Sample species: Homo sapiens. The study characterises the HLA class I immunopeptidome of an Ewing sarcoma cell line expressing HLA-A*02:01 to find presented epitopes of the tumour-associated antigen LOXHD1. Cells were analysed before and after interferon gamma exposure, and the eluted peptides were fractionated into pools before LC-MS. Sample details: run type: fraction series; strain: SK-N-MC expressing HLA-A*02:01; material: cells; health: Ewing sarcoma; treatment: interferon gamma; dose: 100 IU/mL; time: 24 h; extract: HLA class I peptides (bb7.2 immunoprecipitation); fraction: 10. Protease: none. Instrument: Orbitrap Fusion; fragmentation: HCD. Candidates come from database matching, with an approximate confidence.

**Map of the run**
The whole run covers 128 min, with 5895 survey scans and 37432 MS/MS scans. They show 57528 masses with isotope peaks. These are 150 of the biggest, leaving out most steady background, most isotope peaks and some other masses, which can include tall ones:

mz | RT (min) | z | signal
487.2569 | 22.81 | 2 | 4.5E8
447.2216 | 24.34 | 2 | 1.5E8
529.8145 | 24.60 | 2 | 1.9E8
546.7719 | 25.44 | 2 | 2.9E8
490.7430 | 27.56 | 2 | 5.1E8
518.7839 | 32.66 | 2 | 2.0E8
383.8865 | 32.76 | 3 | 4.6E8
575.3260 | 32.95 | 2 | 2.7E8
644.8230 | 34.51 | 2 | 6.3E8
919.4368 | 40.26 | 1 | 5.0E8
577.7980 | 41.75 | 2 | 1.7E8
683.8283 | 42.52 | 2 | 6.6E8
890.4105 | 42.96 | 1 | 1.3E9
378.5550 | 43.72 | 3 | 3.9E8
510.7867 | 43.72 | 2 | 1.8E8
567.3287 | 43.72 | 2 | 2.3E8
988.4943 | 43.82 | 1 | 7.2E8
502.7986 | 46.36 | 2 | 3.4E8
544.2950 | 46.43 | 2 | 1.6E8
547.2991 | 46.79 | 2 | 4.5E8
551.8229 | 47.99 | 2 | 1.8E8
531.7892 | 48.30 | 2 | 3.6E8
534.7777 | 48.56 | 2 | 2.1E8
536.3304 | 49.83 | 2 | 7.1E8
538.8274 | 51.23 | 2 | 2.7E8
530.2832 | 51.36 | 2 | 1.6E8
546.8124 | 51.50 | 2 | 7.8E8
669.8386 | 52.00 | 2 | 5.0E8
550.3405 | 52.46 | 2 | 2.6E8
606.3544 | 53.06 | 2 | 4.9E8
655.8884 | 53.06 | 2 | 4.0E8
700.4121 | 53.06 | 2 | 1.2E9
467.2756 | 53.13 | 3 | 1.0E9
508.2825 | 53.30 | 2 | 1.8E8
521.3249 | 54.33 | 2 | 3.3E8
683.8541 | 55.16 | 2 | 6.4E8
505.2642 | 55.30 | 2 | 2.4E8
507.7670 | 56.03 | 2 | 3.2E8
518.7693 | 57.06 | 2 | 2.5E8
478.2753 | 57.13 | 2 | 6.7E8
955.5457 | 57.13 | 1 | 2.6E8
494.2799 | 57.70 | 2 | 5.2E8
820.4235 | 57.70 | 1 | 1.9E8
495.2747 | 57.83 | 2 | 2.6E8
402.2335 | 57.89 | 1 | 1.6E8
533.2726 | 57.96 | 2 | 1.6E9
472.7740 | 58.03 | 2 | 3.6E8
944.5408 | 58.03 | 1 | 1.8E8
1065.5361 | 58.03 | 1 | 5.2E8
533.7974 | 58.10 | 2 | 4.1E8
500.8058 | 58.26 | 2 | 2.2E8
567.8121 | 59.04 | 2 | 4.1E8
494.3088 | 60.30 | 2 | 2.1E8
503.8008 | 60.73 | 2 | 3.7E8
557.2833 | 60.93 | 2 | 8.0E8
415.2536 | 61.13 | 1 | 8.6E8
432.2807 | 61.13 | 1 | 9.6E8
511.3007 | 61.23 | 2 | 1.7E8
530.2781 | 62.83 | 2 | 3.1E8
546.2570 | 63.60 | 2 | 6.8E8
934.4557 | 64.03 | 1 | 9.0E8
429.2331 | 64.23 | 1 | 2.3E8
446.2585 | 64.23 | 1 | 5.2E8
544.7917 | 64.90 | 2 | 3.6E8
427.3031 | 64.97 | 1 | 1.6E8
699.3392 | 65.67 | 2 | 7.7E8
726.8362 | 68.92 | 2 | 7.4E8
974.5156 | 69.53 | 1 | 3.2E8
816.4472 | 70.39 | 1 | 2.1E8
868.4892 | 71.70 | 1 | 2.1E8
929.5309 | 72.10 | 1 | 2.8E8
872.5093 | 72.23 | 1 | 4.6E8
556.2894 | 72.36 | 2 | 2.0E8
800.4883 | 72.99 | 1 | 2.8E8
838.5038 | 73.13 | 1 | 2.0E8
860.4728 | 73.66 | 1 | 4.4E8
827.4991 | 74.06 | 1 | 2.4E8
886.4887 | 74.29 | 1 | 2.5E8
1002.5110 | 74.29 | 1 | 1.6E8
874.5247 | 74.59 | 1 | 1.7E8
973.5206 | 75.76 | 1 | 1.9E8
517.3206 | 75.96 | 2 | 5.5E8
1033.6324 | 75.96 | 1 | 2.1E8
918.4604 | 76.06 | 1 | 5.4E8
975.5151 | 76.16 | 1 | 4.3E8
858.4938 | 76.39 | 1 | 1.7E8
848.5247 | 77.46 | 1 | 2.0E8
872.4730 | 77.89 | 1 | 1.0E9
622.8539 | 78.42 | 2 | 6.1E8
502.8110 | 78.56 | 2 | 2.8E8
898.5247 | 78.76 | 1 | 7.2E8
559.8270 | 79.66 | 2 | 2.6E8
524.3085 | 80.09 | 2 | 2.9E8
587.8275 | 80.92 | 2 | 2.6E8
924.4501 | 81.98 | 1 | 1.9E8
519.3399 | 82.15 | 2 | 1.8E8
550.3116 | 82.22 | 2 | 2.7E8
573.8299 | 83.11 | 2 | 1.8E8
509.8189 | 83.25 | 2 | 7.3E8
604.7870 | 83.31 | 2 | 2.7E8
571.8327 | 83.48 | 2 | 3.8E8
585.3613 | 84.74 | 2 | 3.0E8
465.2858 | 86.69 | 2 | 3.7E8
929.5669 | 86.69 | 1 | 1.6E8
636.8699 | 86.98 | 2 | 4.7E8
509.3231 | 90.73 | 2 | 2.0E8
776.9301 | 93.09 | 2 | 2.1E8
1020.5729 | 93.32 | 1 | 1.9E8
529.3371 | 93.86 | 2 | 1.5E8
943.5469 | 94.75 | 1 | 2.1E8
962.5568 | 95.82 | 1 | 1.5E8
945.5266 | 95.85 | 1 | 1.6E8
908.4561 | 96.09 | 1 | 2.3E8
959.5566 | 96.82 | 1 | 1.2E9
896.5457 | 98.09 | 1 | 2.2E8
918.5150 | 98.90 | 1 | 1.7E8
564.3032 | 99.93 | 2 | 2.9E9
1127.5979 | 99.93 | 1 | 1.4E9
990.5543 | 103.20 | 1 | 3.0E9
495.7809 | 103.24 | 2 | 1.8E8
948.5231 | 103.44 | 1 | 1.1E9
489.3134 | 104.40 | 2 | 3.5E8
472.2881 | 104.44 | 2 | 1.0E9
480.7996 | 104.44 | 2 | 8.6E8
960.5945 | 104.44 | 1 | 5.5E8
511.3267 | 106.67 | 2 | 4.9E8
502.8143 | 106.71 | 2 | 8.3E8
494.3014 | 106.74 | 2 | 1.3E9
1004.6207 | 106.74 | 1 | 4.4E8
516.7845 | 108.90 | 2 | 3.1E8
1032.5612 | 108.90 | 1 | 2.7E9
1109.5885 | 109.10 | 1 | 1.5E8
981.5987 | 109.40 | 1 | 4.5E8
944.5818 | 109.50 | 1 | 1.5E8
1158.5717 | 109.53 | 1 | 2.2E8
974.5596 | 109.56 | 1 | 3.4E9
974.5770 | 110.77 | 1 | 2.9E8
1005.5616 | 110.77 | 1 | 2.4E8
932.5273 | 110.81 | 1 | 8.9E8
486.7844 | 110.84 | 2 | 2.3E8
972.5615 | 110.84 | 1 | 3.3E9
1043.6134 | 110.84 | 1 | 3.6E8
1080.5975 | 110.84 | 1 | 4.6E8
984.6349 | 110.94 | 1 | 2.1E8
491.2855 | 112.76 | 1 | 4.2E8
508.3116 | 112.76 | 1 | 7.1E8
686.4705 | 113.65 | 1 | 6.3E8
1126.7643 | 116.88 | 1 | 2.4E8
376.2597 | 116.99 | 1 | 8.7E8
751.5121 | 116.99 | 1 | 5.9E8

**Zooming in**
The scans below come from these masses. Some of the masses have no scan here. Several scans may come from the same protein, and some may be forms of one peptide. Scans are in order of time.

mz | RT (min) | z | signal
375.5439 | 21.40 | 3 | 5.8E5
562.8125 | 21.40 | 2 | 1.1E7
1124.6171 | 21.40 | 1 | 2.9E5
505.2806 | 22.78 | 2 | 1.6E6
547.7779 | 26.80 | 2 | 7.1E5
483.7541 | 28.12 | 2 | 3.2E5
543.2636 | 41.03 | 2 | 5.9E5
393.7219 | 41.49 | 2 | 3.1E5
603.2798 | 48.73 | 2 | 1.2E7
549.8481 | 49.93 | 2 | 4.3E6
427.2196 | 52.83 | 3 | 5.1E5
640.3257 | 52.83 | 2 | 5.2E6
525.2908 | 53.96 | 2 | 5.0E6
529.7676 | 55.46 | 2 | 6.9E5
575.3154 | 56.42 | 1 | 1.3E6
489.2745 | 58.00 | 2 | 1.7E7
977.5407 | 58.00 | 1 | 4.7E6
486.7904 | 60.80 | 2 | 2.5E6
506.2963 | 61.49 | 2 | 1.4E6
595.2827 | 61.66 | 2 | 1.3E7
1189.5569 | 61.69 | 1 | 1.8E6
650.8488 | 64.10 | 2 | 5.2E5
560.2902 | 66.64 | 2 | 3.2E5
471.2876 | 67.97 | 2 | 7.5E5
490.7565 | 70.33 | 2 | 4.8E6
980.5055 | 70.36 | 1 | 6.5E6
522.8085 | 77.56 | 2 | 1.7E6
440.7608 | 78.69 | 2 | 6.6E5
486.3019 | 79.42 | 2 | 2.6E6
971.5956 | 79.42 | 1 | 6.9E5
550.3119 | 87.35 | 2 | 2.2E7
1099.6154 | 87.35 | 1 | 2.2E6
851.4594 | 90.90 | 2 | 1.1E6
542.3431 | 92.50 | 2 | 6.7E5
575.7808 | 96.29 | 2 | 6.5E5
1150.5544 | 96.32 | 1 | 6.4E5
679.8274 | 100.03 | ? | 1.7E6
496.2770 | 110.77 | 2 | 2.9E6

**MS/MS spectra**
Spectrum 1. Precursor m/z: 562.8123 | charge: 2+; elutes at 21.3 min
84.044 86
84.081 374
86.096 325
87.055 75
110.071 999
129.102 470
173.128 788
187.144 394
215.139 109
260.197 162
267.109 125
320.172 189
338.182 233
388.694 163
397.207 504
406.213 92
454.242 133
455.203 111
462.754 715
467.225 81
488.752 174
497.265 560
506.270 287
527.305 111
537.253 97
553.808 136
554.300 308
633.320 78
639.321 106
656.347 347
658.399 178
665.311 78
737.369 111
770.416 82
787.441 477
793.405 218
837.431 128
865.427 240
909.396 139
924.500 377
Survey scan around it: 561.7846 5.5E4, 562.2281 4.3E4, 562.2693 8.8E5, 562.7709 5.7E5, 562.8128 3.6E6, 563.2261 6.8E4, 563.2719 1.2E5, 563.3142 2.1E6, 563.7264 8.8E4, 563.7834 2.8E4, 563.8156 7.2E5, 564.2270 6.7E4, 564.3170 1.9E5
Marked peaks: imm. H 110.071, a2 173.128, y7++ 462.754, b8++ 497.265, y6 787.441, y7 924.500, imm. K-NH3 84.081, imm. L/I 86.096, p-NH3++ 554.300, b7 865.427, b3 338.182, b3-H2O 320.172, y5 658.399, b8-NH3++ 488.752, y2 260.197, p-H2O++ 553.808, y7-NH3++ 454.242, a7 837.431, internal-HE 267.109, internal-RNQK 527.305, b6 737.369, internal-HERN 537.253, imm. E-H2O 84.044, y6-NH3 770.416, b4 467.225, imm. N 87.055
Peptide candidates:
1) SLHERNQKL (confidence 0.99)
Source protein: Nucleoprotein TPR (TPR, P12270)

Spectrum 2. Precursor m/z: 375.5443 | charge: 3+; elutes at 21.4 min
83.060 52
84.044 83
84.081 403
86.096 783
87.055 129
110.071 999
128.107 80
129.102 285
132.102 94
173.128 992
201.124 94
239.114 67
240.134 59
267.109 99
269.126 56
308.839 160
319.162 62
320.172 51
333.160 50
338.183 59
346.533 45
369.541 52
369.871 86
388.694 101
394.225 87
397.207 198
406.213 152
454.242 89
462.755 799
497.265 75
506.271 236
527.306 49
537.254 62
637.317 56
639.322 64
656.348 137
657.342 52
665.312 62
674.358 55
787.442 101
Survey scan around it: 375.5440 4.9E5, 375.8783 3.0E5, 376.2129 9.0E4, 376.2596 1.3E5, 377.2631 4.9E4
The same neutral mass as scan 1, at another charge and at about the same time. The peaks in common include that scan's b3, b8++, y6 and y7++.
Marked peaks: imm. H 110.071, a2 173.128, y7++ 462.755, imm. L/I 86.096, imm. K-NH3 84.081, y7+++ 308.839, imm. N 87.055, y6 787.442, internal-HE 267.109, y1 132.102, b2 201.124, y7-NH3++ 454.242, y6++ 394.225, p-NH3+++ 369.871, imm. E-H2O 84.044, b8++ 497.265, internal-HE-CO 239.114, internal-HERN 537.254, b3 338.183, p-H2O+++ 369.541, b3-H2O 320.172, internal-RNQK 527.306, y8+++ 346.533
Peptide candidates:
1) SLHERNQKL (confidence 0.90)
Source protein: Nucleoprotein TPR (TPR, P12270)

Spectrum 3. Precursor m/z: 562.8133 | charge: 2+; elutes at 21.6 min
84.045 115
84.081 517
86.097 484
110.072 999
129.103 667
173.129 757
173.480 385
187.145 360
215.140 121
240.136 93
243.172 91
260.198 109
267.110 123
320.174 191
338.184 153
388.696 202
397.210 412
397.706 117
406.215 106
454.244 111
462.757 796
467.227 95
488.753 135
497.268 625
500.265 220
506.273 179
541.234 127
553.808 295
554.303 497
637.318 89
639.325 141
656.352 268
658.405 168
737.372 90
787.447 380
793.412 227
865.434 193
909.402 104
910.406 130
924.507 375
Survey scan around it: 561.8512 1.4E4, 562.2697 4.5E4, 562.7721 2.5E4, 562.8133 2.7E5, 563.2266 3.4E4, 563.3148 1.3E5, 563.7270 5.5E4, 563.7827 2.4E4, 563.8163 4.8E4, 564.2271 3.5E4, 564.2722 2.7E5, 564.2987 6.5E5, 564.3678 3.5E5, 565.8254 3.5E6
The same neutral mass as scan 2, at another charge and at about the same time. The peaks in common include that scan's b3, b8++, y6 and y7++.
Marked peaks: imm. H 110.072, y7++ 462.757, a2 173.129, b8++ 497.268, imm. K-NH3 84.081, p-NH3++ 554.303, imm. L/I 86.097, y6 787.447, y7 924.507, p-H2O++ 553.808, b7 865.434, b3-H2O 320.174, y5 658.405, b3 338.184, b8-NH3++ 488.753, internal-HE 267.110, imm. E-H2O 84.045, y7-NH3++ 454.244, y2 260.198, b4 467.227, y2-NH3 243.172, b6 737.372
Peptide candidates:
1) SLHERNQKL (confidence 0.99)
Source protein: Nucleoprotein TPR (TPR, P12270)

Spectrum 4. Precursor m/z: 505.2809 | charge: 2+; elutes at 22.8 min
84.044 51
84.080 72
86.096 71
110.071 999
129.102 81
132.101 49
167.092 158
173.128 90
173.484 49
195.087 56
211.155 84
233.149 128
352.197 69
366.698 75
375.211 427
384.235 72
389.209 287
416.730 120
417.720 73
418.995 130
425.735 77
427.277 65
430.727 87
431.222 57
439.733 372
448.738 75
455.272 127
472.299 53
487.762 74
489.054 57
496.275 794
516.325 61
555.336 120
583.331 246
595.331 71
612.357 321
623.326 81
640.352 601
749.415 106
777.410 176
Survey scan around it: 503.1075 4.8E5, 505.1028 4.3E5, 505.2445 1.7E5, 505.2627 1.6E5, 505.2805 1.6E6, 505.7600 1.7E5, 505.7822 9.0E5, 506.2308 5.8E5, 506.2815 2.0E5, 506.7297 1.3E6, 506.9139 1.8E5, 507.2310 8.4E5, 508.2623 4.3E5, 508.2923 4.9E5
Marked peaks: imm. H 110.071, p-H2O++ 496.275, b6 640.352, b8++ 439.733, a6 612.357, b7++ 389.209, b5 583.331, b7 777.410, internal-GH-CO 167.092, y2 233.149, b4 455.272, a5 555.336, a7 749.415, b8-H2O++ 430.727, b6-NH3 623.326, b3 384.235, imm. L/I 86.096, y3-H2O 352.197, a4 427.277, b8-NH3++ 431.222, internal-GH 195.087, imm. Q-NH3 84.044, y1 132.101
Peptide candidates:
1) RVQAQGHTL (confidence 0.99)
Source protein: Aldehyde dehydrogenase family 16 member A1 (ALDH16A1, Q8IZ83)

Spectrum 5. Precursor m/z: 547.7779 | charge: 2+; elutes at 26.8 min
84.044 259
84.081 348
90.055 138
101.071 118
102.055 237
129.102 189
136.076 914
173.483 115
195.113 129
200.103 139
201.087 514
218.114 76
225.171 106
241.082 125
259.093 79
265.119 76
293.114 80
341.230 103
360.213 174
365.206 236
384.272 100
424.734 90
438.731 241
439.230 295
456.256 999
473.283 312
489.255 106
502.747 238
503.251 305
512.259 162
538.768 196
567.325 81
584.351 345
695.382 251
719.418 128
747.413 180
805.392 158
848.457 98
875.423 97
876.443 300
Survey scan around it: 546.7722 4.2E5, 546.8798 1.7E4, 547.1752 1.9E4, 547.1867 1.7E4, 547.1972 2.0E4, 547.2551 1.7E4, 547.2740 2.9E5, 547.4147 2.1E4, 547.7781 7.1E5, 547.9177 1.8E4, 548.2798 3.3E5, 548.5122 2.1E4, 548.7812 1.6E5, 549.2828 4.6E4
Marked peaks: b4 456.256, imm. Y 136.076, y2-H2O 201.087, imm. K-NH3 84.081, b5 584.351, b8++ 503.251, b4-NH3 439.230, imm. E-H2O 84.044, b7++ 438.731, imm. E 102.055, b6-H2O++ 365.206, p-H2O++ 538.768, b6 747.413, y1 90.055, a6 719.418, internal-EE-H2O 241.082, b3 341.230, b5-NH3 567.325, internal-YE 293.114, internal-EE 259.093, internal-YE-CO 265.119
Peptide candidates:
1) RLADKYEEA (confidence 0.99)
Source protein: Nuclear pore complex protein Nup88 (NUP88, Q99567)

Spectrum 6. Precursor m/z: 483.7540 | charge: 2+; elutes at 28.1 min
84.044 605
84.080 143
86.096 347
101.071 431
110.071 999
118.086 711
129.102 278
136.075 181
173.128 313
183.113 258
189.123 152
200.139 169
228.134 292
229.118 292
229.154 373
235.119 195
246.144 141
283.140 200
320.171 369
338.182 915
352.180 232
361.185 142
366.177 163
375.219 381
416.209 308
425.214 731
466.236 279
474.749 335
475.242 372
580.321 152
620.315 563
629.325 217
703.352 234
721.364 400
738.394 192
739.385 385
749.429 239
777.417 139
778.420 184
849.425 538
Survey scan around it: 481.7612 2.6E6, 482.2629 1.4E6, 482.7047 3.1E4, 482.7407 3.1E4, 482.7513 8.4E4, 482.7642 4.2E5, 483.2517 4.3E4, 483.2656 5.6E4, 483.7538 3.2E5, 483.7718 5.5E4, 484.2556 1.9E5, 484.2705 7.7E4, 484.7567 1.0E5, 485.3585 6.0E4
Marked peaks: imm. H 110.071, b3 338.182, b8++ 425.214, y1 118.086, imm. Q-NH3 84.044, b6 620.315, b8 849.425, imm. Q 101.071, b7 721.364, b3-H2O 320.171, imm. L/I 86.096, p-H2O++ 474.749, a2 173.128, b8-H2O++ 416.209, y2-H2O 228.134, y2-NH3 229.118, b2-H2O 183.113, b7-H2O 703.352, b7-H2O++ 352.180, y6 629.325, internal-PGQ 283.140, internal-HP 235.119, b7++ 361.185, y2 246.144
Peptide candidates:
1) SLHPGQTQV (confidence 0.99)
Source protein: Telomerase protein component 1 (TEP1, Q99973)

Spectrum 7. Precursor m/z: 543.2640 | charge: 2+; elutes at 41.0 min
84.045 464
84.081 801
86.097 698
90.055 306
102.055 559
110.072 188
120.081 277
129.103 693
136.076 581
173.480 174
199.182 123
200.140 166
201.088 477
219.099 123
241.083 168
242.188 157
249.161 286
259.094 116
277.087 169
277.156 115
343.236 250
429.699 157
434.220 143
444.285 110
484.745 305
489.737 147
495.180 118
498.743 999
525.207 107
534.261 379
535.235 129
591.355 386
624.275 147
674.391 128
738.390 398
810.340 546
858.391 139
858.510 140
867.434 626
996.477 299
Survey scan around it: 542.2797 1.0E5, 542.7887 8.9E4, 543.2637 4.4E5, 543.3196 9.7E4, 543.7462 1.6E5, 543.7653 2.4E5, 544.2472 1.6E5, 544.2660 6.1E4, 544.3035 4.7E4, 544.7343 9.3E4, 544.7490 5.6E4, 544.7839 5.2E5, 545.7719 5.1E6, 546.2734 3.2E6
Marked peaks: b8++ 498.743, imm. K-NH3 84.081, imm. L/I 86.097, b7 867.434, imm. E 102.055, y2-H2O 201.088, imm. E-H2O 84.045, b6 738.390, b5 591.355, p-H2O++ 534.261, y1 90.055, b8 996.477, imm. F 120.081, b3 343.236, internal-M[+15.9949]E 277.087, internal-EE-H2O 241.083, b2 242.188, b8-H2O++ 489.737, b7++ 434.220, b6-CH4SO 674.391, y2 219.099, y4 495.180, internal-EE 259.094, b4 444.285, internal-TFM[+15.9949]E 525.207
Peptide candidates:
1) KLTTFM[+15.9949]EEA (confidence 0.99)
Source protein: CBP80/20-dependent translation initiation factor (CTIF, O43310)

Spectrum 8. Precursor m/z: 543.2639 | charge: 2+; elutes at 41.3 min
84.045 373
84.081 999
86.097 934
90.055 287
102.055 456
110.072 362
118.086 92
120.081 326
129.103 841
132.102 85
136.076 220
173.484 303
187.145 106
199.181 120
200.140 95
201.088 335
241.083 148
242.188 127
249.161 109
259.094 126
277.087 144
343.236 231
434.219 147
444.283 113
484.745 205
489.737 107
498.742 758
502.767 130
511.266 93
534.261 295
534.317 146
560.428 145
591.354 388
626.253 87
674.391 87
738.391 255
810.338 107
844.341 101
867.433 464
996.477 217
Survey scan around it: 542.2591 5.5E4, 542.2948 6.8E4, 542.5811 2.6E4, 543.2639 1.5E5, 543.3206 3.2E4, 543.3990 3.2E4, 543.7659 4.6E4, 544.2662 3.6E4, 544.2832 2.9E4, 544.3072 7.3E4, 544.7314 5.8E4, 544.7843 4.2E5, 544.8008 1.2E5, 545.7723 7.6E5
The same precursor as scan 7 and at about the same time. Recurring here: that scan's b4, b5, b6, b7, b7++, b8, b8++ and y1.
Marked peaks: imm. K-NH3 84.081, imm. L/I 86.097, b8++ 498.742, b7 867.433, imm. E 102.055, b5 591.354, imm. E-H2O 84.045, y2-H2O 201.088, imm. F 120.081, p-H2O++ 534.261, y1 90.055, b6 738.391, b3 343.236, b8 996.477, internal-EE-H2O 241.083, b7++ 434.219, internal-M[+15.9949]E 277.087, b2 242.188, internal-EE 259.094, b4 444.283, b8-H2O++ 489.737, y7 844.341, p-CH4SO++ 511.266, b6-CH4SO 674.391
Peptide candidates:
1) KLTTFM[+15.9949]EEA (confidence 0.99)
Source protein: CBP80/20-dependent translation initiation factor (CTIF, O43310)

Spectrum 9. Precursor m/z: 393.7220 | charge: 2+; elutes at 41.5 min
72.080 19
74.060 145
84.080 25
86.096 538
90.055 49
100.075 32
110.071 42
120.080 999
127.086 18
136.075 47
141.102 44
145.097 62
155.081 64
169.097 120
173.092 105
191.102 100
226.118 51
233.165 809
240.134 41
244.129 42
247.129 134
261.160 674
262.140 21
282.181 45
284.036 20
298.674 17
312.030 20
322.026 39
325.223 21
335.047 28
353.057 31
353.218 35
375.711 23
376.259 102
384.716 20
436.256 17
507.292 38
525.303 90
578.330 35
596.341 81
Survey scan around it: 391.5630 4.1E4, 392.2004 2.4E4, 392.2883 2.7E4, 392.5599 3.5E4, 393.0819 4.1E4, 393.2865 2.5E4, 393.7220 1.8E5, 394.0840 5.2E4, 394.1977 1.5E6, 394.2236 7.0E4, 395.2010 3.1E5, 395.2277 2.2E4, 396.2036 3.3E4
Marked peaks: imm. L/I 86.096, imm. T 74.060, b2 173.092, y2 191.102, b6 525.303, b7 596.341, b2-H2O 155.081, a2 145.097, b3-H2O 226.118, y1 90.055, internal-PAI 282.181, b3 244.129, internal-APA 240.134, b6-H2O 507.292, internal-APAI 353.218, b7-H2O 578.330, y3 262.140, p-H2O++ 384.716
Peptide candidates:
1) ATAPAIATA (confidence 0.55)
2) VSGPLAAAT (confidence 0.40)
The evidence is split between these peptides.
Source protein: Protein Daple (CCDC88C, Q9P219), if the peptide is right

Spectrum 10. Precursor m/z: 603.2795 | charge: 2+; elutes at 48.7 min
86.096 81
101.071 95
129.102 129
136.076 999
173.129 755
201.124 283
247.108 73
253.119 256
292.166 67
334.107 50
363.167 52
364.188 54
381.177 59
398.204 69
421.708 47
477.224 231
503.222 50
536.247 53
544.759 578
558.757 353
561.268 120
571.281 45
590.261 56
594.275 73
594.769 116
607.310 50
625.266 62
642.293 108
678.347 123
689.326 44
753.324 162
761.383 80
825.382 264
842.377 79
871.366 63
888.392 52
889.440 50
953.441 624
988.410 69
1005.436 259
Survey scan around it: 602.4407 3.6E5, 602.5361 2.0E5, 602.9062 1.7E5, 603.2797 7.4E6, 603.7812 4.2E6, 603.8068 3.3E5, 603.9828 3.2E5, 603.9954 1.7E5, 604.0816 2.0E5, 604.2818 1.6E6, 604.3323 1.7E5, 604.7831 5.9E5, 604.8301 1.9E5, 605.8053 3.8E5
Marked peaks: imm. Y 136.076, a2 173.129, b8 953.441, b9++ 558.757, b2 201.124, b7 825.382, y8 1005.436, y2 253.119, b8++ 477.224, b6 678.347, p-NH3++ 594.769, imm. Q 101.071, imm. L/I 86.096, b7-CH4SO 761.383, y7 842.377, p-H2O++ 594.275, y8-NH3 988.410, internal-YK 292.166, y3 381.177, b3 364.188, y3-H2O 363.167, b8-CH4SO 889.440, b5 607.310, y8++ 503.222, internal-DAM[+15.9949] 334.107, p-CH4SO++ 571.281
Peptide candidates:
1) SLYKDAM[+15.9949]QYA (confidence 0.99)
Source protein: Clathrin heavy chain 1 (CLTC, Q00610)

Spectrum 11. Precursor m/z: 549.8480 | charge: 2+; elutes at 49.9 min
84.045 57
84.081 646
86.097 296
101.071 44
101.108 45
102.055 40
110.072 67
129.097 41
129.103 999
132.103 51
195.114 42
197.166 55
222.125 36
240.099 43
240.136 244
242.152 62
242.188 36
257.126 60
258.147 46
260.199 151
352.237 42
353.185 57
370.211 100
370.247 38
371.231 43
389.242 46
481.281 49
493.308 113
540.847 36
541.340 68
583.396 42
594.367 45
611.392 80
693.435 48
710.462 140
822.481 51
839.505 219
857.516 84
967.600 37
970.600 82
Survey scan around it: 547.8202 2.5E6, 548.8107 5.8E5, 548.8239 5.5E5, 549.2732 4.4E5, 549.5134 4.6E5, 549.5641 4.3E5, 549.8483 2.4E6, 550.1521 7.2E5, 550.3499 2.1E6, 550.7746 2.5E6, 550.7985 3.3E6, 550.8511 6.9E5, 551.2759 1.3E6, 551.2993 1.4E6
Marked peaks: imm. K-NH3 84.081, imm. L/I 86.097, b7 839.505, y2 260.199, b6 710.462, internal-LQQ 370.211, y7 857.516, y8 970.600, b5 611.392, p-NH3++ 541.340, imm. E-H2O 84.045, y1 132.103, b7-NH3 822.481, b4-NH3 481.281, b6-NH3 693.435, y3 389.242, b5-NH3 594.367, a1 101.108, imm. Q 101.071, y3-H2O 371.231, a5 583.396, b3-H2O 352.237, imm. E 102.055, b3 370.247, b8 967.600, p-H2O++ 540.847, b2 242.188
Peptide candidates:
1) KLQQLVEKI (confidence 0.99)
Source protein: Sal-like protein 2 (SALL2, Q9Y467)

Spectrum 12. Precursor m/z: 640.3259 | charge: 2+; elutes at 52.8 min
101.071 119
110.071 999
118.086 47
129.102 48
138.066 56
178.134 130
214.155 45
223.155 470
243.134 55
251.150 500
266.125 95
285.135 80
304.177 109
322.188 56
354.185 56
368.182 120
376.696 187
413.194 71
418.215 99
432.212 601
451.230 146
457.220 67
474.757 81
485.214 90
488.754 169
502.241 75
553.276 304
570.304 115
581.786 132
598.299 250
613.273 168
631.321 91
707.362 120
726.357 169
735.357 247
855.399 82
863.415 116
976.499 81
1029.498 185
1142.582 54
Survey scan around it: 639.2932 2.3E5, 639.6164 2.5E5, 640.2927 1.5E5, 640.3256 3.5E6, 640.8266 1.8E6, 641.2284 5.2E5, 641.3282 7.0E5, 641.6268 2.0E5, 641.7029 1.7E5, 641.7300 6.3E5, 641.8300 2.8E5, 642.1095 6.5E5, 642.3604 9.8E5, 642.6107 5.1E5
Marked peaks: imm. H 110.071, b7++ 432.212, b2 251.150, a2 223.155, b9++ 553.276, b5 598.299, b6 735.357, y9 1029.498, b8++ 488.754, b4 451.230, b10++ 581.786, b6++ 368.182, a6 707.362, imm. Q 101.071, b7 863.415, a5 570.304, b3-H2O 304.177, internal-HQ 266.125, p-H2O++ 631.321, internal-AEFH 485.214, b8 976.499, internal-FH 285.135, internal-FHQ 413.194, b3 322.188, internal-IE 243.134, y10 1142.582, y1 118.086
Peptide candidates:
1) HLAEFHQIEGV (confidence 0.99)
Source protein: Phenylalanine--tRNA ligase alpha subunit (FARSA, Q9Y285)

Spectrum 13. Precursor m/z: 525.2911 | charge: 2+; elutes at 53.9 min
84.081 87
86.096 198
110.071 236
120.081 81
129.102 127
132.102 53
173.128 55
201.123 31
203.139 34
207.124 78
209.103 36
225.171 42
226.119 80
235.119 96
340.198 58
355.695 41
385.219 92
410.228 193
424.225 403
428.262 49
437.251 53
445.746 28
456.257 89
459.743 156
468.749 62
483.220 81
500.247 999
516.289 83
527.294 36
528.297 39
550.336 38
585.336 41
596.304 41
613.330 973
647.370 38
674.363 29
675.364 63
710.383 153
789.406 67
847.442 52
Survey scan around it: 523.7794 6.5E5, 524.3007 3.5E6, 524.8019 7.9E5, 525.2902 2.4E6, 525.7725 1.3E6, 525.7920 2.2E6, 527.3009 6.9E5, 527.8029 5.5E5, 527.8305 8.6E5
Marked peaks: b4 500.247, b5 613.330, b7++ 424.225, imm. H 110.071, imm. L/I 86.096, b8++ 459.743, b6 710.383, internal-PH 235.119, b3 385.219, p-H2O++ 516.289, b4-NH3 483.220, internal-PH-CO 207.124, y3 340.198, y4 437.251, y1 132.102, b7 847.442, b5-NH3 596.304, a5 585.336, b6++ 355.695, y5 550.336, internal-HA 209.103, y2 203.139
Peptide candidates:
1) RLDDLPHAL (confidence 0.99)
Source protein: Hemoglobin subunit theta-1 (HBQ1, P09105) (or a close relative)

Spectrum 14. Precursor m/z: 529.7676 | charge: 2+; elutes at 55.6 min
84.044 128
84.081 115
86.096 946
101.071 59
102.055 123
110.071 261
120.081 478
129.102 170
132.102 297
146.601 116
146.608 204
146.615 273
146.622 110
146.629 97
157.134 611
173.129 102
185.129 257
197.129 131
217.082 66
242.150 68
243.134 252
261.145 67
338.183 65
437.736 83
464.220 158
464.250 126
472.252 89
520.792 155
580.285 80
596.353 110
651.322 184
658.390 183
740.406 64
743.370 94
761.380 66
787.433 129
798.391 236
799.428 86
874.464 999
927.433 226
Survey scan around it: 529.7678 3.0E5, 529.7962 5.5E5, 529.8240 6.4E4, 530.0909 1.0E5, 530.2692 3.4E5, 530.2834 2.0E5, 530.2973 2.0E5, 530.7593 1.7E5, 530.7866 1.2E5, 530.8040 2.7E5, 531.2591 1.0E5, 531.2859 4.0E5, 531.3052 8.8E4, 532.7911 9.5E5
Marked peaks: imm. L/I 86.096, imm. F 120.081, y1 132.102, imm. H 110.071, y2-H2O 243.134, b7 798.391, b8 927.433, b6 651.322, b8++ 464.220, imm. E-H2O 84.044, imm. E 102.055, a2 173.129, b5 580.285, y2 261.145, b3 338.183, imm. Q 101.071
Peptide candidates:
1) SLHNQAFEI (confidence 0.99)
Source protein: RB1-inducible coiled-coil protein 1 (RB1CC1, Q8TDY2)

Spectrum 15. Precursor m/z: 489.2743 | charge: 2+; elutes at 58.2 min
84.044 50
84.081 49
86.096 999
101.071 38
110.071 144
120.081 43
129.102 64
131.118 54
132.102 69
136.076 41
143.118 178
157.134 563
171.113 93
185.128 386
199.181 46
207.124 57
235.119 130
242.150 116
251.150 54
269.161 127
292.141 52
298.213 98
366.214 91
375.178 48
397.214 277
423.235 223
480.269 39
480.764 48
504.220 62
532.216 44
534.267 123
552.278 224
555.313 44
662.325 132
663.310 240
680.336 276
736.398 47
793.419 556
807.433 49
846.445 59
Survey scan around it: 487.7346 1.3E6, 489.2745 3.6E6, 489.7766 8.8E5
Marked peaks: imm. L/I 86.096, a2 157.134, y7 793.419, b2 185.128, y7++ 397.214, y6 680.336, y6-NH3 663.310, y5 552.278, y4 423.235, imm. H 110.071, y6-H2O 662.325, internal-PH 235.119, y2 269.161, y5-H2O 534.267, internal-LQ 242.150, b3 298.213, y3 366.214, y1 132.102, b8 846.445, internal-PH-CO 207.124, y2-H2O 251.150, internal-GPH 292.141, imm. E-H2O 84.044, p-NH3++ 480.764, b5 555.313, p-H2O++ 480.269, imm. Q 101.071
Peptide candidates:
1) ALLQEGPHL (confidence 0.99)
Source protein: Protein NLRC5 (NLRC5, Q86WI3)

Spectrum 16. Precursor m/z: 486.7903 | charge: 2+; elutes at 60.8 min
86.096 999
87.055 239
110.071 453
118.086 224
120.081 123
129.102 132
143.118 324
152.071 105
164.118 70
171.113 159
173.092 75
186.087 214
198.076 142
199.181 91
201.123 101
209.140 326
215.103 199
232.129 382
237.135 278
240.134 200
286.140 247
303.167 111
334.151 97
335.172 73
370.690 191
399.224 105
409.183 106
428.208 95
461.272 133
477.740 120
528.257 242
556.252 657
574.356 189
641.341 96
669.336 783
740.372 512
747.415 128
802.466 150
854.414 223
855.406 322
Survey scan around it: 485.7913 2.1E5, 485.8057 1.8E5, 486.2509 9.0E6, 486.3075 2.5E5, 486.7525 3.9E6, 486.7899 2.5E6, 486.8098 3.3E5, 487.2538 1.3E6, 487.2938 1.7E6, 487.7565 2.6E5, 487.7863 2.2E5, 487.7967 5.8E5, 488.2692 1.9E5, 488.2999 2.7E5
Marked peaks: imm. L/I 86.096, a2 143.118, b3 286.140, imm. N 87.055, y1 118.086, y5 574.356, b2 171.113, y7 802.466, y4 461.272, b4 399.224
Peptide candidates:
1) GLDIITNKV (confidence 0.85)
2) LGDILTVNK (confidence 0.10)
The evidence is split between these peptides.
Source protein: tRNA dimethylallyltransferase (TRIT1, Q9H3H1)
Likely also present: HVDGFIANV, 2+, precursor 486.25. Ions: y2 232.129, b2 237.135, y3 303.167, b4 409.183, b5 556.252, b6 669.336, b7 740.372, b8 854.414

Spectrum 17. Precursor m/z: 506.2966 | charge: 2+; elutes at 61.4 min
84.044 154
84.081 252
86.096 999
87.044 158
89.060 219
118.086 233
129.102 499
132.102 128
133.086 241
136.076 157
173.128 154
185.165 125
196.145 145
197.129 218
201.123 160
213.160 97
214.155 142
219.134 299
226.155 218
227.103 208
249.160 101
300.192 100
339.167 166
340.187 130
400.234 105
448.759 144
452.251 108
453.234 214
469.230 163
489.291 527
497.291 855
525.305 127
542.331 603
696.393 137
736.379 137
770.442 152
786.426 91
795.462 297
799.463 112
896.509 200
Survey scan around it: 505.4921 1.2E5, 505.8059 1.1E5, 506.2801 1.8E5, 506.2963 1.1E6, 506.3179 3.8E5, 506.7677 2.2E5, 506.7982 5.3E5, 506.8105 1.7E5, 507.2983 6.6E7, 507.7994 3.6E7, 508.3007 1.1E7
Marked peaks: imm. L/I 86.096, p-H2O++ 497.291, y5 542.331, imm. K-NH3 84.081, b4-NH3 453.234, b3-H2O 339.167, imm. Q-NH3 84.044, y7 770.442, a2 214.155, y1 132.102, y5-NH3 525.305, b4-H2O 452.251
Peptide candidates:
1) QLDLPKANL (confidence 0.90)
Source protein: Mitochondrial import receptor subunit TOM40 homolog (TOMM40, O96008)

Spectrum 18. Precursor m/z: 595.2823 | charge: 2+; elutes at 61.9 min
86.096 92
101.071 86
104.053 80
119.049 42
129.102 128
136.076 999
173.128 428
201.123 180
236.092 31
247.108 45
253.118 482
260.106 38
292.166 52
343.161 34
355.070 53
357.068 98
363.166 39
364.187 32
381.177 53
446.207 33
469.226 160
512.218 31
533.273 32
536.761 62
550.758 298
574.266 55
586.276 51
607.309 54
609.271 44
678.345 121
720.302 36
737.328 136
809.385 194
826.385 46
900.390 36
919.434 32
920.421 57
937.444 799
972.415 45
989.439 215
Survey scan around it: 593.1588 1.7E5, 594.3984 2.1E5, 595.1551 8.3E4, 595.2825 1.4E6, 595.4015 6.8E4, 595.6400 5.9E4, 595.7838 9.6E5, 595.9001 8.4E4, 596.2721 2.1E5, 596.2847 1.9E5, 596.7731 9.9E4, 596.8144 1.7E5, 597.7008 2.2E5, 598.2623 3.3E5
Against scan 10, the neutral mass is about 15.99 Da lighter. Recurring here: that scan's b2, b3, b5, b6, y2 and y3. Shifted by that mass, divided by the ion's charge: that scan's b7 to 809.385, b8 to 937.444, b8++ to 469.226, b9++ to 550.758, y8 to 989.439.
Marked peaks: imm. Y 136.076, b8 937.444, y2 253.118, a2 173.128, b9++ 550.758, y8 989.439, b7 809.385, b2 201.123, b8++ 469.226, b6 678.345, imm. L/I 86.096, imm. Q 101.071, imm. M 104.053, b8-NH3 920.421, b5 607.309, y3 381.177, internal-YK 292.166, p-H2O++ 586.276, y8-NH3 972.415, y3-H2O 363.166, internal-MQ 260.106, internal-KDAM 446.207, b8-H2O 919.434, b3 364.187, y4 512.218
Peptide candidates:
1) SLYKDAMQYA (confidence 0.99)
Source protein: Clathrin heavy chain 1 (CLTC, Q00610)

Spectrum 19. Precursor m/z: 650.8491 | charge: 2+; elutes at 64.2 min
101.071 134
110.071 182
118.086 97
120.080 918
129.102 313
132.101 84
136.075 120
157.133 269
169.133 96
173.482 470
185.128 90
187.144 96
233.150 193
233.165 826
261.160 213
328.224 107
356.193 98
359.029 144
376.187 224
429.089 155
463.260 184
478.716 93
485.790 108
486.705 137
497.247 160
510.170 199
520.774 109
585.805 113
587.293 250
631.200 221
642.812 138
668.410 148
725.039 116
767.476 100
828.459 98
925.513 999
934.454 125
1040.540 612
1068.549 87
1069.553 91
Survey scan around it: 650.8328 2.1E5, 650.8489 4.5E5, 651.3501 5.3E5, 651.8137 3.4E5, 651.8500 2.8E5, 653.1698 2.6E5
Marked peaks: y8 925.513, imm. F 120.080, a2 233.165, y9 1040.540, b3 376.187, b2 261.160, y2 233.150, y8++ 463.260, internal-PNER 497.247, y9++ 520.774, y7 828.459, b9 iso1 1069.553, b9 1068.549, y1 132.101
Peptide candidates:
1) FIDPNERPVTL (confidence 0.99)
Source protein: YEATS domain-containing protein 4 (YEATS4, O95619)

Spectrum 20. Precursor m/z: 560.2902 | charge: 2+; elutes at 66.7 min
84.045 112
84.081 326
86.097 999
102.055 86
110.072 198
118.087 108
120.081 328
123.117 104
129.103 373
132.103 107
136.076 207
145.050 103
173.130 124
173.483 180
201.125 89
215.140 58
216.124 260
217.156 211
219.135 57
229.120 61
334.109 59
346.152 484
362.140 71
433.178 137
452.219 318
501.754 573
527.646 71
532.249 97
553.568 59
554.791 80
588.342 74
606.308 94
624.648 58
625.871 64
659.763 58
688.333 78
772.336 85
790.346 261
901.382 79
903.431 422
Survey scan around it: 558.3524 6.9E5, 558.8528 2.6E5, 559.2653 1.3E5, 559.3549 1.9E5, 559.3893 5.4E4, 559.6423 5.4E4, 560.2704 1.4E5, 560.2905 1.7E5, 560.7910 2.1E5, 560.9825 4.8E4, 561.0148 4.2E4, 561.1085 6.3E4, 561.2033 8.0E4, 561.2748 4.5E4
Marked peaks: imm. L/I 86.097, b9 903.431, b8 790.346, y2 217.156, b4 433.178, y1 118.087, b5 532.249, b8-H2O 772.336, y6 588.342, b3 362.140, internal-M[+15.9949]DA 334.109
Peptide candidates:
1) VM[+15.9949]DAVGSNIVV (confidence 0.99)
Source protein: NADH-ubiquinone oxidoreductase 75 kDa subunit, mitochondrial (NDUFS1, P28331)

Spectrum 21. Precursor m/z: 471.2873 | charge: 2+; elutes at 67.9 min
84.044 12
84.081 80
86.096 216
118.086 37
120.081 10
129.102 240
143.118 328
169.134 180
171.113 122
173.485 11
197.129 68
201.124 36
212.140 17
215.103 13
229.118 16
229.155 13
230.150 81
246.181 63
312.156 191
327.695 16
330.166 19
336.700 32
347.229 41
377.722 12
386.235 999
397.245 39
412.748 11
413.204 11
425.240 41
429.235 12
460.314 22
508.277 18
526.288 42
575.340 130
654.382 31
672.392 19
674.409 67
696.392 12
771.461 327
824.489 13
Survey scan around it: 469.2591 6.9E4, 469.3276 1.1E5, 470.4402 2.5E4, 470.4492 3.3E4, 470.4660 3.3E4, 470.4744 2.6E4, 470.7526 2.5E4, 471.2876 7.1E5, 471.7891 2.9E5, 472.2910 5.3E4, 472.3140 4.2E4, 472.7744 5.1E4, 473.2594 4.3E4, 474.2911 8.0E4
Marked peaks: y7++ 386.235, a2 143.118, y7 771.461, imm. L/I 86.096, internal-PVD 312.156, internal-PV-CO 169.134, y5 575.340, b2 171.113, internal-TK 230.150, imm. K-NH3 84.081, internal-PV 197.129, y6 674.409, y2 246.181, internal-PVDIT 526.288, internal-LPVD 425.240, y3 347.229, y1 118.086, internal-DI-CO 201.124, internal-PVDITK 654.382, y4 460.314, internal-DIT 330.166, internal-TK-H2O 212.140, internal-DI 229.118, b8 824.489, y2-NH3 229.155, internal-VD 215.103, internal-VDIT 429.235, b7 696.392, y7-NH3++ 377.722, b8++ 412.748
Peptide candidates:
1) GLPVDITKV (confidence 0.99)
Source protein: Coiled-coil and C2 domain-containing protein 1A (CC2D1A, Q6P1N0)

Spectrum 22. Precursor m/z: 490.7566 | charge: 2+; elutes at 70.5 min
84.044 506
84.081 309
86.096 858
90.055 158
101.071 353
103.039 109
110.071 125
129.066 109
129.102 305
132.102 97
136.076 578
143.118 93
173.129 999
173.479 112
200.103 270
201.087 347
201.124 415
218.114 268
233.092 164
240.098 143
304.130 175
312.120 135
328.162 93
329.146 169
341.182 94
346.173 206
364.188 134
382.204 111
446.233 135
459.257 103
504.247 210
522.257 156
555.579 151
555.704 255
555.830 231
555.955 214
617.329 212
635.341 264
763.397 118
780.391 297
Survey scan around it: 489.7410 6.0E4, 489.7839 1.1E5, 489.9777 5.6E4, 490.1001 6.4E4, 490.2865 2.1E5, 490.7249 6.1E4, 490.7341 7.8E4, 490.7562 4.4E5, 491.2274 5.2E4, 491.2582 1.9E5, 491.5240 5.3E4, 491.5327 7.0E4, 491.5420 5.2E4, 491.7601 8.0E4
Marked peaks: a2 173.129, imm. L/I 86.096, imm. Y 136.076, imm. Q-NH3 84.044, b2 201.124, imm. Q 101.071, y2-NH3 201.087, y7 780.391, y2-H2O 200.103, y2 218.114, b6 635.341, y6 617.329, b5-H2O 504.247, y3 346.173, y3-NH3 329.146, y1 90.055, b5 522.257, b3 364.188, b7 763.397, y4 459.257, y3-H2O 328.162
Peptide candidates:
1) SLYSALQQA (confidence 0.99)
Source protein: Centrosome-associated protein CEP250 (CEP250, Q9BV73)

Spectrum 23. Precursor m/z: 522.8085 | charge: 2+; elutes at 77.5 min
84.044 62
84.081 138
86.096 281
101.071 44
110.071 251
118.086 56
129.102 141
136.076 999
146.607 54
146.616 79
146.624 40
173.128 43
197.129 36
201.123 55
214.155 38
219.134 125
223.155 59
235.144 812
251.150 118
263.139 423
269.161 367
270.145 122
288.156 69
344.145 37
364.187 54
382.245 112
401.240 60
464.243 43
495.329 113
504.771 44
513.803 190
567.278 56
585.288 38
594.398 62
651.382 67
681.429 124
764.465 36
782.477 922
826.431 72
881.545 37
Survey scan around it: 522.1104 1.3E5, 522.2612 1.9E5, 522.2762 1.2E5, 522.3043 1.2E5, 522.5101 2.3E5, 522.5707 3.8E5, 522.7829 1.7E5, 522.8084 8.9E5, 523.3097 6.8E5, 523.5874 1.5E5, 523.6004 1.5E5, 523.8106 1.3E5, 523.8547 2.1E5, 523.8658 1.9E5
Marked peaks: imm. Y 136.076, y7 782.477, a2 235.144, b2 263.139, y2 269.161, imm. L/I 86.096, imm. H 110.071, p-H2O++ 513.803, y6 681.429, internal-VTS-H2O 270.145, y2-H2O 251.150, y4 495.329, y3 382.245, internal-VTS 288.156, y5 594.398, internal-TSVI 401.240, internal-VT 201.123, b3 364.187, internal-VT-CO 173.128, y8 881.545, y7-H2O 764.465
Peptide candidates:
1) YVTSVILHI (confidence 0.99)
Source protein: Vacuolar protein sorting-associated protein 53 homolog (VPS53, Q5VIR6)

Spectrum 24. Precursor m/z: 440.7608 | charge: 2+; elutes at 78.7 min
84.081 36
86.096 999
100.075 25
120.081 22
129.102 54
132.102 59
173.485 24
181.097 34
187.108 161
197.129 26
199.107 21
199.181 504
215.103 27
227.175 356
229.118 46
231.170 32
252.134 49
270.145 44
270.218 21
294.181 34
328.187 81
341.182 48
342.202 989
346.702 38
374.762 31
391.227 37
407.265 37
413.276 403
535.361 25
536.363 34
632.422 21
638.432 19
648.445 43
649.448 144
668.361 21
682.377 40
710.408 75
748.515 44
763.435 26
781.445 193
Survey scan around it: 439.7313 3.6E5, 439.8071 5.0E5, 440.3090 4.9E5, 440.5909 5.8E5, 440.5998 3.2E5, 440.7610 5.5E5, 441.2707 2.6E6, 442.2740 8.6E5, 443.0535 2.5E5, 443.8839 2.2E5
Marked peaks: imm. L/I 86.096, y8 781.445, b3 328.187, internal-PVP 294.181, b8 763.435, y1-H2O 100.075, y7 668.361
Peptide candidates:
1) VIDPVPAAV (confidence 0.65)
2) VLDVAPPGL (confidence 0.10)
The evidence is split between these peptides.
Source protein: Coiled-coil and C2 domain-containing protein 1A (CC2D1A, Q6P1N0), if the peptide is right

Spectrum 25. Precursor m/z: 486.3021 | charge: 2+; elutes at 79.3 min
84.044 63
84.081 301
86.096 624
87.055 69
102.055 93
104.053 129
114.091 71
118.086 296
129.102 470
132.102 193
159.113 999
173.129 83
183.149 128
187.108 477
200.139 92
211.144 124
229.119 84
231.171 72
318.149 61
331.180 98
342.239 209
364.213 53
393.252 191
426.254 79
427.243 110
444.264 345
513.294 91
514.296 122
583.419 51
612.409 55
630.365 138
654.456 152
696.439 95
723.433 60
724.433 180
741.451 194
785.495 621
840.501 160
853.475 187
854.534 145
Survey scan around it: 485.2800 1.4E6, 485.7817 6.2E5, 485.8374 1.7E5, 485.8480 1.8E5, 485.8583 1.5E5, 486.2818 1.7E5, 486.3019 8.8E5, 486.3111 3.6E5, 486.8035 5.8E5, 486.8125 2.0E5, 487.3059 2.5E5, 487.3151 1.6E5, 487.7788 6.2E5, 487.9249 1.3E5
Marked peaks: a2 159.113, imm. L/I 86.096, y7 785.495, b2 187.108, internal-MAKI 444.264, imm. K-NH3 84.081, y3 342.239, y1 132.102, y7++ 393.252, b8 840.501, y6 654.456, b6 630.365, imm. M 104.053, internal-IP-CO 183.149, internal-IP 211.144, internal-MAK 331.180, internal-AK 200.139, y1-H2O 114.091, b3 318.149, b7++ 364.213, y5 583.419
Peptide candidates:
1) SVMAKIPLL (confidence 0.99)
Source protein: RB1-inducible coiled-coil protein 1 (RB1CC1, Q8TDY2)

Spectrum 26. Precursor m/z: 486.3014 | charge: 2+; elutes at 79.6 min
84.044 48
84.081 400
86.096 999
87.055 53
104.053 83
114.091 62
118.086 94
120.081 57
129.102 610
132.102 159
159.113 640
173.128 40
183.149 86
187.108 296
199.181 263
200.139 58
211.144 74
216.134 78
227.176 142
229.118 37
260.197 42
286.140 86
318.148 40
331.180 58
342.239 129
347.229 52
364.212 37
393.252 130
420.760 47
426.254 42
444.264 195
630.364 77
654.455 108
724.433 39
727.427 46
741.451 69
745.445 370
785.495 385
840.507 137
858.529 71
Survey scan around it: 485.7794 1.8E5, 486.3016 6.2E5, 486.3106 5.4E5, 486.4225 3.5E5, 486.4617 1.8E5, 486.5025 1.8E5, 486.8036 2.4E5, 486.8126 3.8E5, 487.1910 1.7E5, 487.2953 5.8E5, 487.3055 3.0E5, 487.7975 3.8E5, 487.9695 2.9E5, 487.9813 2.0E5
Same precursor as scan 25 and at about the same time. Recurring here: that scan's b6, b7++, b8, y1, y3, y6, y7 and y7++.
Marked peaks: imm. L/I 86.096, a2 159.113, imm. K-NH3 84.081, y7 785.495, b2 187.108, internal-MAKI 444.264, y1 132.102, y2-H2O 227.176, b8 840.507, y7++ 393.252, y3 342.239, y6 654.455, internal-IP-CO 183.149, imm. M 104.053, b6 630.364, internal-IP 211.144, y1-H2O 114.091, internal-MAK 331.180, internal-AK 200.139, b3 318.148, b7++ 364.212
Peptide candidates:
1) SVMAKIPLL (confidence 0.99)
Source protein: RB1-inducible coiled-coil protein 1 (RB1CC1, Q8TDY2)

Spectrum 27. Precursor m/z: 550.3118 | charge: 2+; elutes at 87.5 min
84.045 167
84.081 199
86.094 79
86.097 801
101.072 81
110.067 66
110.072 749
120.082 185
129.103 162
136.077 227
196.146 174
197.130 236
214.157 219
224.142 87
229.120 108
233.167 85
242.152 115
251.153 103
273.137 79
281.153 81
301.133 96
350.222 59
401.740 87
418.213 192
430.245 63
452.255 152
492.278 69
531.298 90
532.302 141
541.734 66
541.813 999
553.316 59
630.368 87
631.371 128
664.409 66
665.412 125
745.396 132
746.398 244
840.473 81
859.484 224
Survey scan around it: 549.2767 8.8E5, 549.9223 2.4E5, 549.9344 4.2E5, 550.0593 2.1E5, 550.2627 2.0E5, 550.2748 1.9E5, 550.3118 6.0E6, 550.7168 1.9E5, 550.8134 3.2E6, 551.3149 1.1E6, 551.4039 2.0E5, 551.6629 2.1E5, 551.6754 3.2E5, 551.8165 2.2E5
Marked peaks: imm. L/I 86.097, imm. H 110.072, imm. Y 136.077, a2 214.157, y3 418.213, imm. Q-NH3 84.045, b4-H2O 452.255, y6 745.396, b2 242.152, internal-LD 229.120, internal-IH 251.153, internal-HY 301.133, y4 531.298, b2-H2O 224.142, y5 630.368, a1 101.072, y2 281.153, y7-H2O 840.473, internal-HY-CO 273.137, b6-H2O 664.409, internal-VIH 350.222
Peptide candidates:
1) QLLDVIHYV (confidence 0.99)
Source protein: Tyrosine-protein phosphatase non-receptor type 13 (PTPN13, Q12923)

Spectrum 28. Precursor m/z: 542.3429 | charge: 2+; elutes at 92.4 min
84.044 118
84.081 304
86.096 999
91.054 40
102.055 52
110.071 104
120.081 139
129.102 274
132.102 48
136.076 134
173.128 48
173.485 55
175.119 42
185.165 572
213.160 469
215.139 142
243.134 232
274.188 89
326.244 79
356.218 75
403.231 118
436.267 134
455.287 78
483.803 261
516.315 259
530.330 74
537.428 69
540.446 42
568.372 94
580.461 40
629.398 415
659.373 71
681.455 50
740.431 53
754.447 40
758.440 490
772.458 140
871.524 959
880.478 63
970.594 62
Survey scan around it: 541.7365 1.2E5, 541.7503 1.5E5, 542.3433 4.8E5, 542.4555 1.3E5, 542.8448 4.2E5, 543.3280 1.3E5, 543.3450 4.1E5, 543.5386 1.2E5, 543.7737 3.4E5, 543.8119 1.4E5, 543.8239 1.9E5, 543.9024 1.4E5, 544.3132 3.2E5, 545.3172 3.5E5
Marked peaks: imm. L/I 86.096, y7 871.524, a2 185.165, y6 758.440, b2 213.160, y5 629.398, b8++ 483.803, y4 516.315, internal-IE 243.134, internal-IE-CO 215.139, y7++ 436.267, y3 403.231, imm. E-H2O 84.044, b5 568.372, y2 274.188, b3 326.244, b4 455.287, internal-IEL 356.218, y8 970.594, y6-H2O 740.431, imm. E 102.055, b6 681.455
Peptide candidates:
1) LVIELLERV (confidence 0.99)
Source protein: RB1-inducible coiled-coil protein 1 (RB1CC1, Q8TDY2)

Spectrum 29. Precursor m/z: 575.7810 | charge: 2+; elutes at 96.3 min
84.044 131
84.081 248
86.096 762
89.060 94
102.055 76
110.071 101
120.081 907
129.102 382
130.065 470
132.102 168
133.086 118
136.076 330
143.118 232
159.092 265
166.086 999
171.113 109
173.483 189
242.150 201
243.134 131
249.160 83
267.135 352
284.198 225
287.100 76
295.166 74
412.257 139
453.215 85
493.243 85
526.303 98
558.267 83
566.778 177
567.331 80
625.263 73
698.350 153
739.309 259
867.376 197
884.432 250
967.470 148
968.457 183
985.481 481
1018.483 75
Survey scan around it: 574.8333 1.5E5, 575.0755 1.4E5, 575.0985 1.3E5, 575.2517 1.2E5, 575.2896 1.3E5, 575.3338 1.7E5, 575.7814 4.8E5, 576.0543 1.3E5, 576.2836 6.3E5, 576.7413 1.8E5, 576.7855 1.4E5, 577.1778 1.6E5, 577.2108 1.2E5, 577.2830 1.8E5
Marked peaks: y1 166.086, imm. F 120.081, imm. L/I 86.096, b9 985.481, y2 267.135, imm. W 159.092, y6 739.309, b8 884.432, a2 143.118, b3 284.198, internal-IQ 242.150, y7 867.376, b9-NH3 968.457, p-H2O++ 566.778, b7 698.350, b9-H2O 967.470, b4 412.257, imm. Q-NH3 84.044, b2 171.113, b5 526.303, y3 453.215, internal-NGD 287.100, y5 625.263
Peptide candidates:
1) GLIQNGDWTF (confidence 0.99)
Source protein: HLA class II histocompatibility antigen, DR beta 3 chain (HLA-DRB3, P79483) (or a close relative)

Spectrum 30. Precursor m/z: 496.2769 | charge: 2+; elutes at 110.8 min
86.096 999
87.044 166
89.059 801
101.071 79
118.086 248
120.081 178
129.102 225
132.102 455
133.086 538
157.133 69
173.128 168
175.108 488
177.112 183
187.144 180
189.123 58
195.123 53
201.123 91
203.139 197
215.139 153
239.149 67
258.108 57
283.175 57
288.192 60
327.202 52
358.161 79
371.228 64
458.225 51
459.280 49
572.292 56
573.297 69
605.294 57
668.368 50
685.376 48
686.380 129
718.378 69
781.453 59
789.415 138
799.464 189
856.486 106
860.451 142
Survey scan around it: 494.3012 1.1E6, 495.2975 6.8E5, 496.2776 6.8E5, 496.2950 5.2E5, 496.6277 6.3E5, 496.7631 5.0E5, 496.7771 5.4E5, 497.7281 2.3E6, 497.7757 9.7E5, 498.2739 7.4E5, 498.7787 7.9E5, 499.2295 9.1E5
Marked peaks: imm. L/I 86.096, y1 132.102, y2 203.139, imm. F 120.081, a2 173.128, b8 860.451, b7 789.415, b2 201.123, imm. Q 101.071, b6 718.378, b5 605.294, b4 458.225
Peptide candidates:
1) SLQEFLAAL (confidence 0.98)
Source protein: Protein NLRC5 (NLRC5, Q86WI3)

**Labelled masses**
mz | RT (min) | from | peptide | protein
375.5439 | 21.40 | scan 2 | SLHERNQKL | TPR
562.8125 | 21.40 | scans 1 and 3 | SLHERNQKL | TPR
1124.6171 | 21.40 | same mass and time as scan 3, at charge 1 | SLHERNQKL | TPR
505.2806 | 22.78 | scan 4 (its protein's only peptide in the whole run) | RVQAQGHTL | ALDH16A1 (rests on one peptide)
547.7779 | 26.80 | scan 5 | RLADKYEEA | NUP88
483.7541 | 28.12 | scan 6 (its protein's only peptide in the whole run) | SLHPGQTQV | TEP1 (rests on one peptide)
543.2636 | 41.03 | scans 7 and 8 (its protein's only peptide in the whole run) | KLTTFM[+15.9949]EEA | CTIF (rests on one peptide)
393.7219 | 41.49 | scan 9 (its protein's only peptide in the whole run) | ATAPAIATA (uncertain) | CCDC88C, if the peptide is right (rests on one peptide)
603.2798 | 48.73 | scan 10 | SLYKDAM[+15.9949]QYA | CLTC
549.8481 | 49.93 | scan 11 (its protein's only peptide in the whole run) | KLQQLVEKI | SALL2 (rests on one peptide)
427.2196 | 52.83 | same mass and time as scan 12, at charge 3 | HLAEFHQIEGV | FARSA
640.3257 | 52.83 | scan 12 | HLAEFHQIEGV | FARSA
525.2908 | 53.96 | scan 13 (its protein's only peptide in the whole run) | RLDDLPHAL | HBQ1 (or a close relative) (rests on one peptide)
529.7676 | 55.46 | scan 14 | SLHNQAFEI | RB1CC1
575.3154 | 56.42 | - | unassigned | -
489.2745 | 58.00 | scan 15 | ALLQEGPHL | NLRC5
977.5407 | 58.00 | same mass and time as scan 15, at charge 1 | ALLQEGPHL | NLRC5
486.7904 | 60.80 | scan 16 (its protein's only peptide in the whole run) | GLDIITNKV | TRIT1 (rests on one peptide)
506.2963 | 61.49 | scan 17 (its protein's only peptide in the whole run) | QLDLPKANL | TOMM40 (rests on one peptide)
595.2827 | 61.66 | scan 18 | SLYKDAMQYA | CLTC
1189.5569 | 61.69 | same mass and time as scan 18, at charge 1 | SLYKDAMQYA | CLTC
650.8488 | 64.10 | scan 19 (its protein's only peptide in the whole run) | FIDPNERPVTL | YEATS4 (rests on one peptide)
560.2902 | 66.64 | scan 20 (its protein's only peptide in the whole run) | VM[+15.9949]DAVGSNIVV | NDUFS1 (rests on one peptide)
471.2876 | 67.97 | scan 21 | GLPVDITKV | CC2D1A
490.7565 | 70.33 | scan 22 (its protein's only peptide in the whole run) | SLYSALQQA | CEP250 (rests on one peptide)
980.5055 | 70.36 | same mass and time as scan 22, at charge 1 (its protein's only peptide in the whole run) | SLYSALQQA | CEP250 (rests on one peptide)
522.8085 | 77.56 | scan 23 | YVTSVILHI | VPS53
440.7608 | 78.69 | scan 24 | VIDPVPAAV (uncertain) | CC2D1A, if the peptide is right
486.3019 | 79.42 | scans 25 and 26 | SVMAKIPLL | RB1CC1
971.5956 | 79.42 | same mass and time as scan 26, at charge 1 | SVMAKIPLL | RB1CC1
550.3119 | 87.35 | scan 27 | QLLDVIHYV | PTPN13
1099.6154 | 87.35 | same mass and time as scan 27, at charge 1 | QLLDVIHYV | PTPN13
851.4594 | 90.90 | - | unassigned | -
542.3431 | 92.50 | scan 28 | LVIELLERV | RB1CC1
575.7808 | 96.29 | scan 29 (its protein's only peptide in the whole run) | GLIQNGDWTF | HLA-DRB3 (or a close relative) (rests on one peptide)
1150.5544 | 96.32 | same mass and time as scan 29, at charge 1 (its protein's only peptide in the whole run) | GLIQNGDWTF | HLA-DRB3 (or a close relative) (rests on one peptide)
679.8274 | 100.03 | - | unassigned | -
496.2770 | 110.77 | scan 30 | SLQEFLAAL | NLRC5

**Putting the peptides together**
- Scans 14, 25, 26 and 28: 3 peptides of RB1-inducible coiled-coil protein 1 (RB1CC1, Q8TDY2). These scans cover residues 197-205, 475-483 and 1160-1168 of its 1594 residues.
- Scans 15 and 30: 2 peptides of Protein NLRC5 (NLRC5, Q86WI3). These scans cover residues 516-524 and 864-872 of its 1866 residues.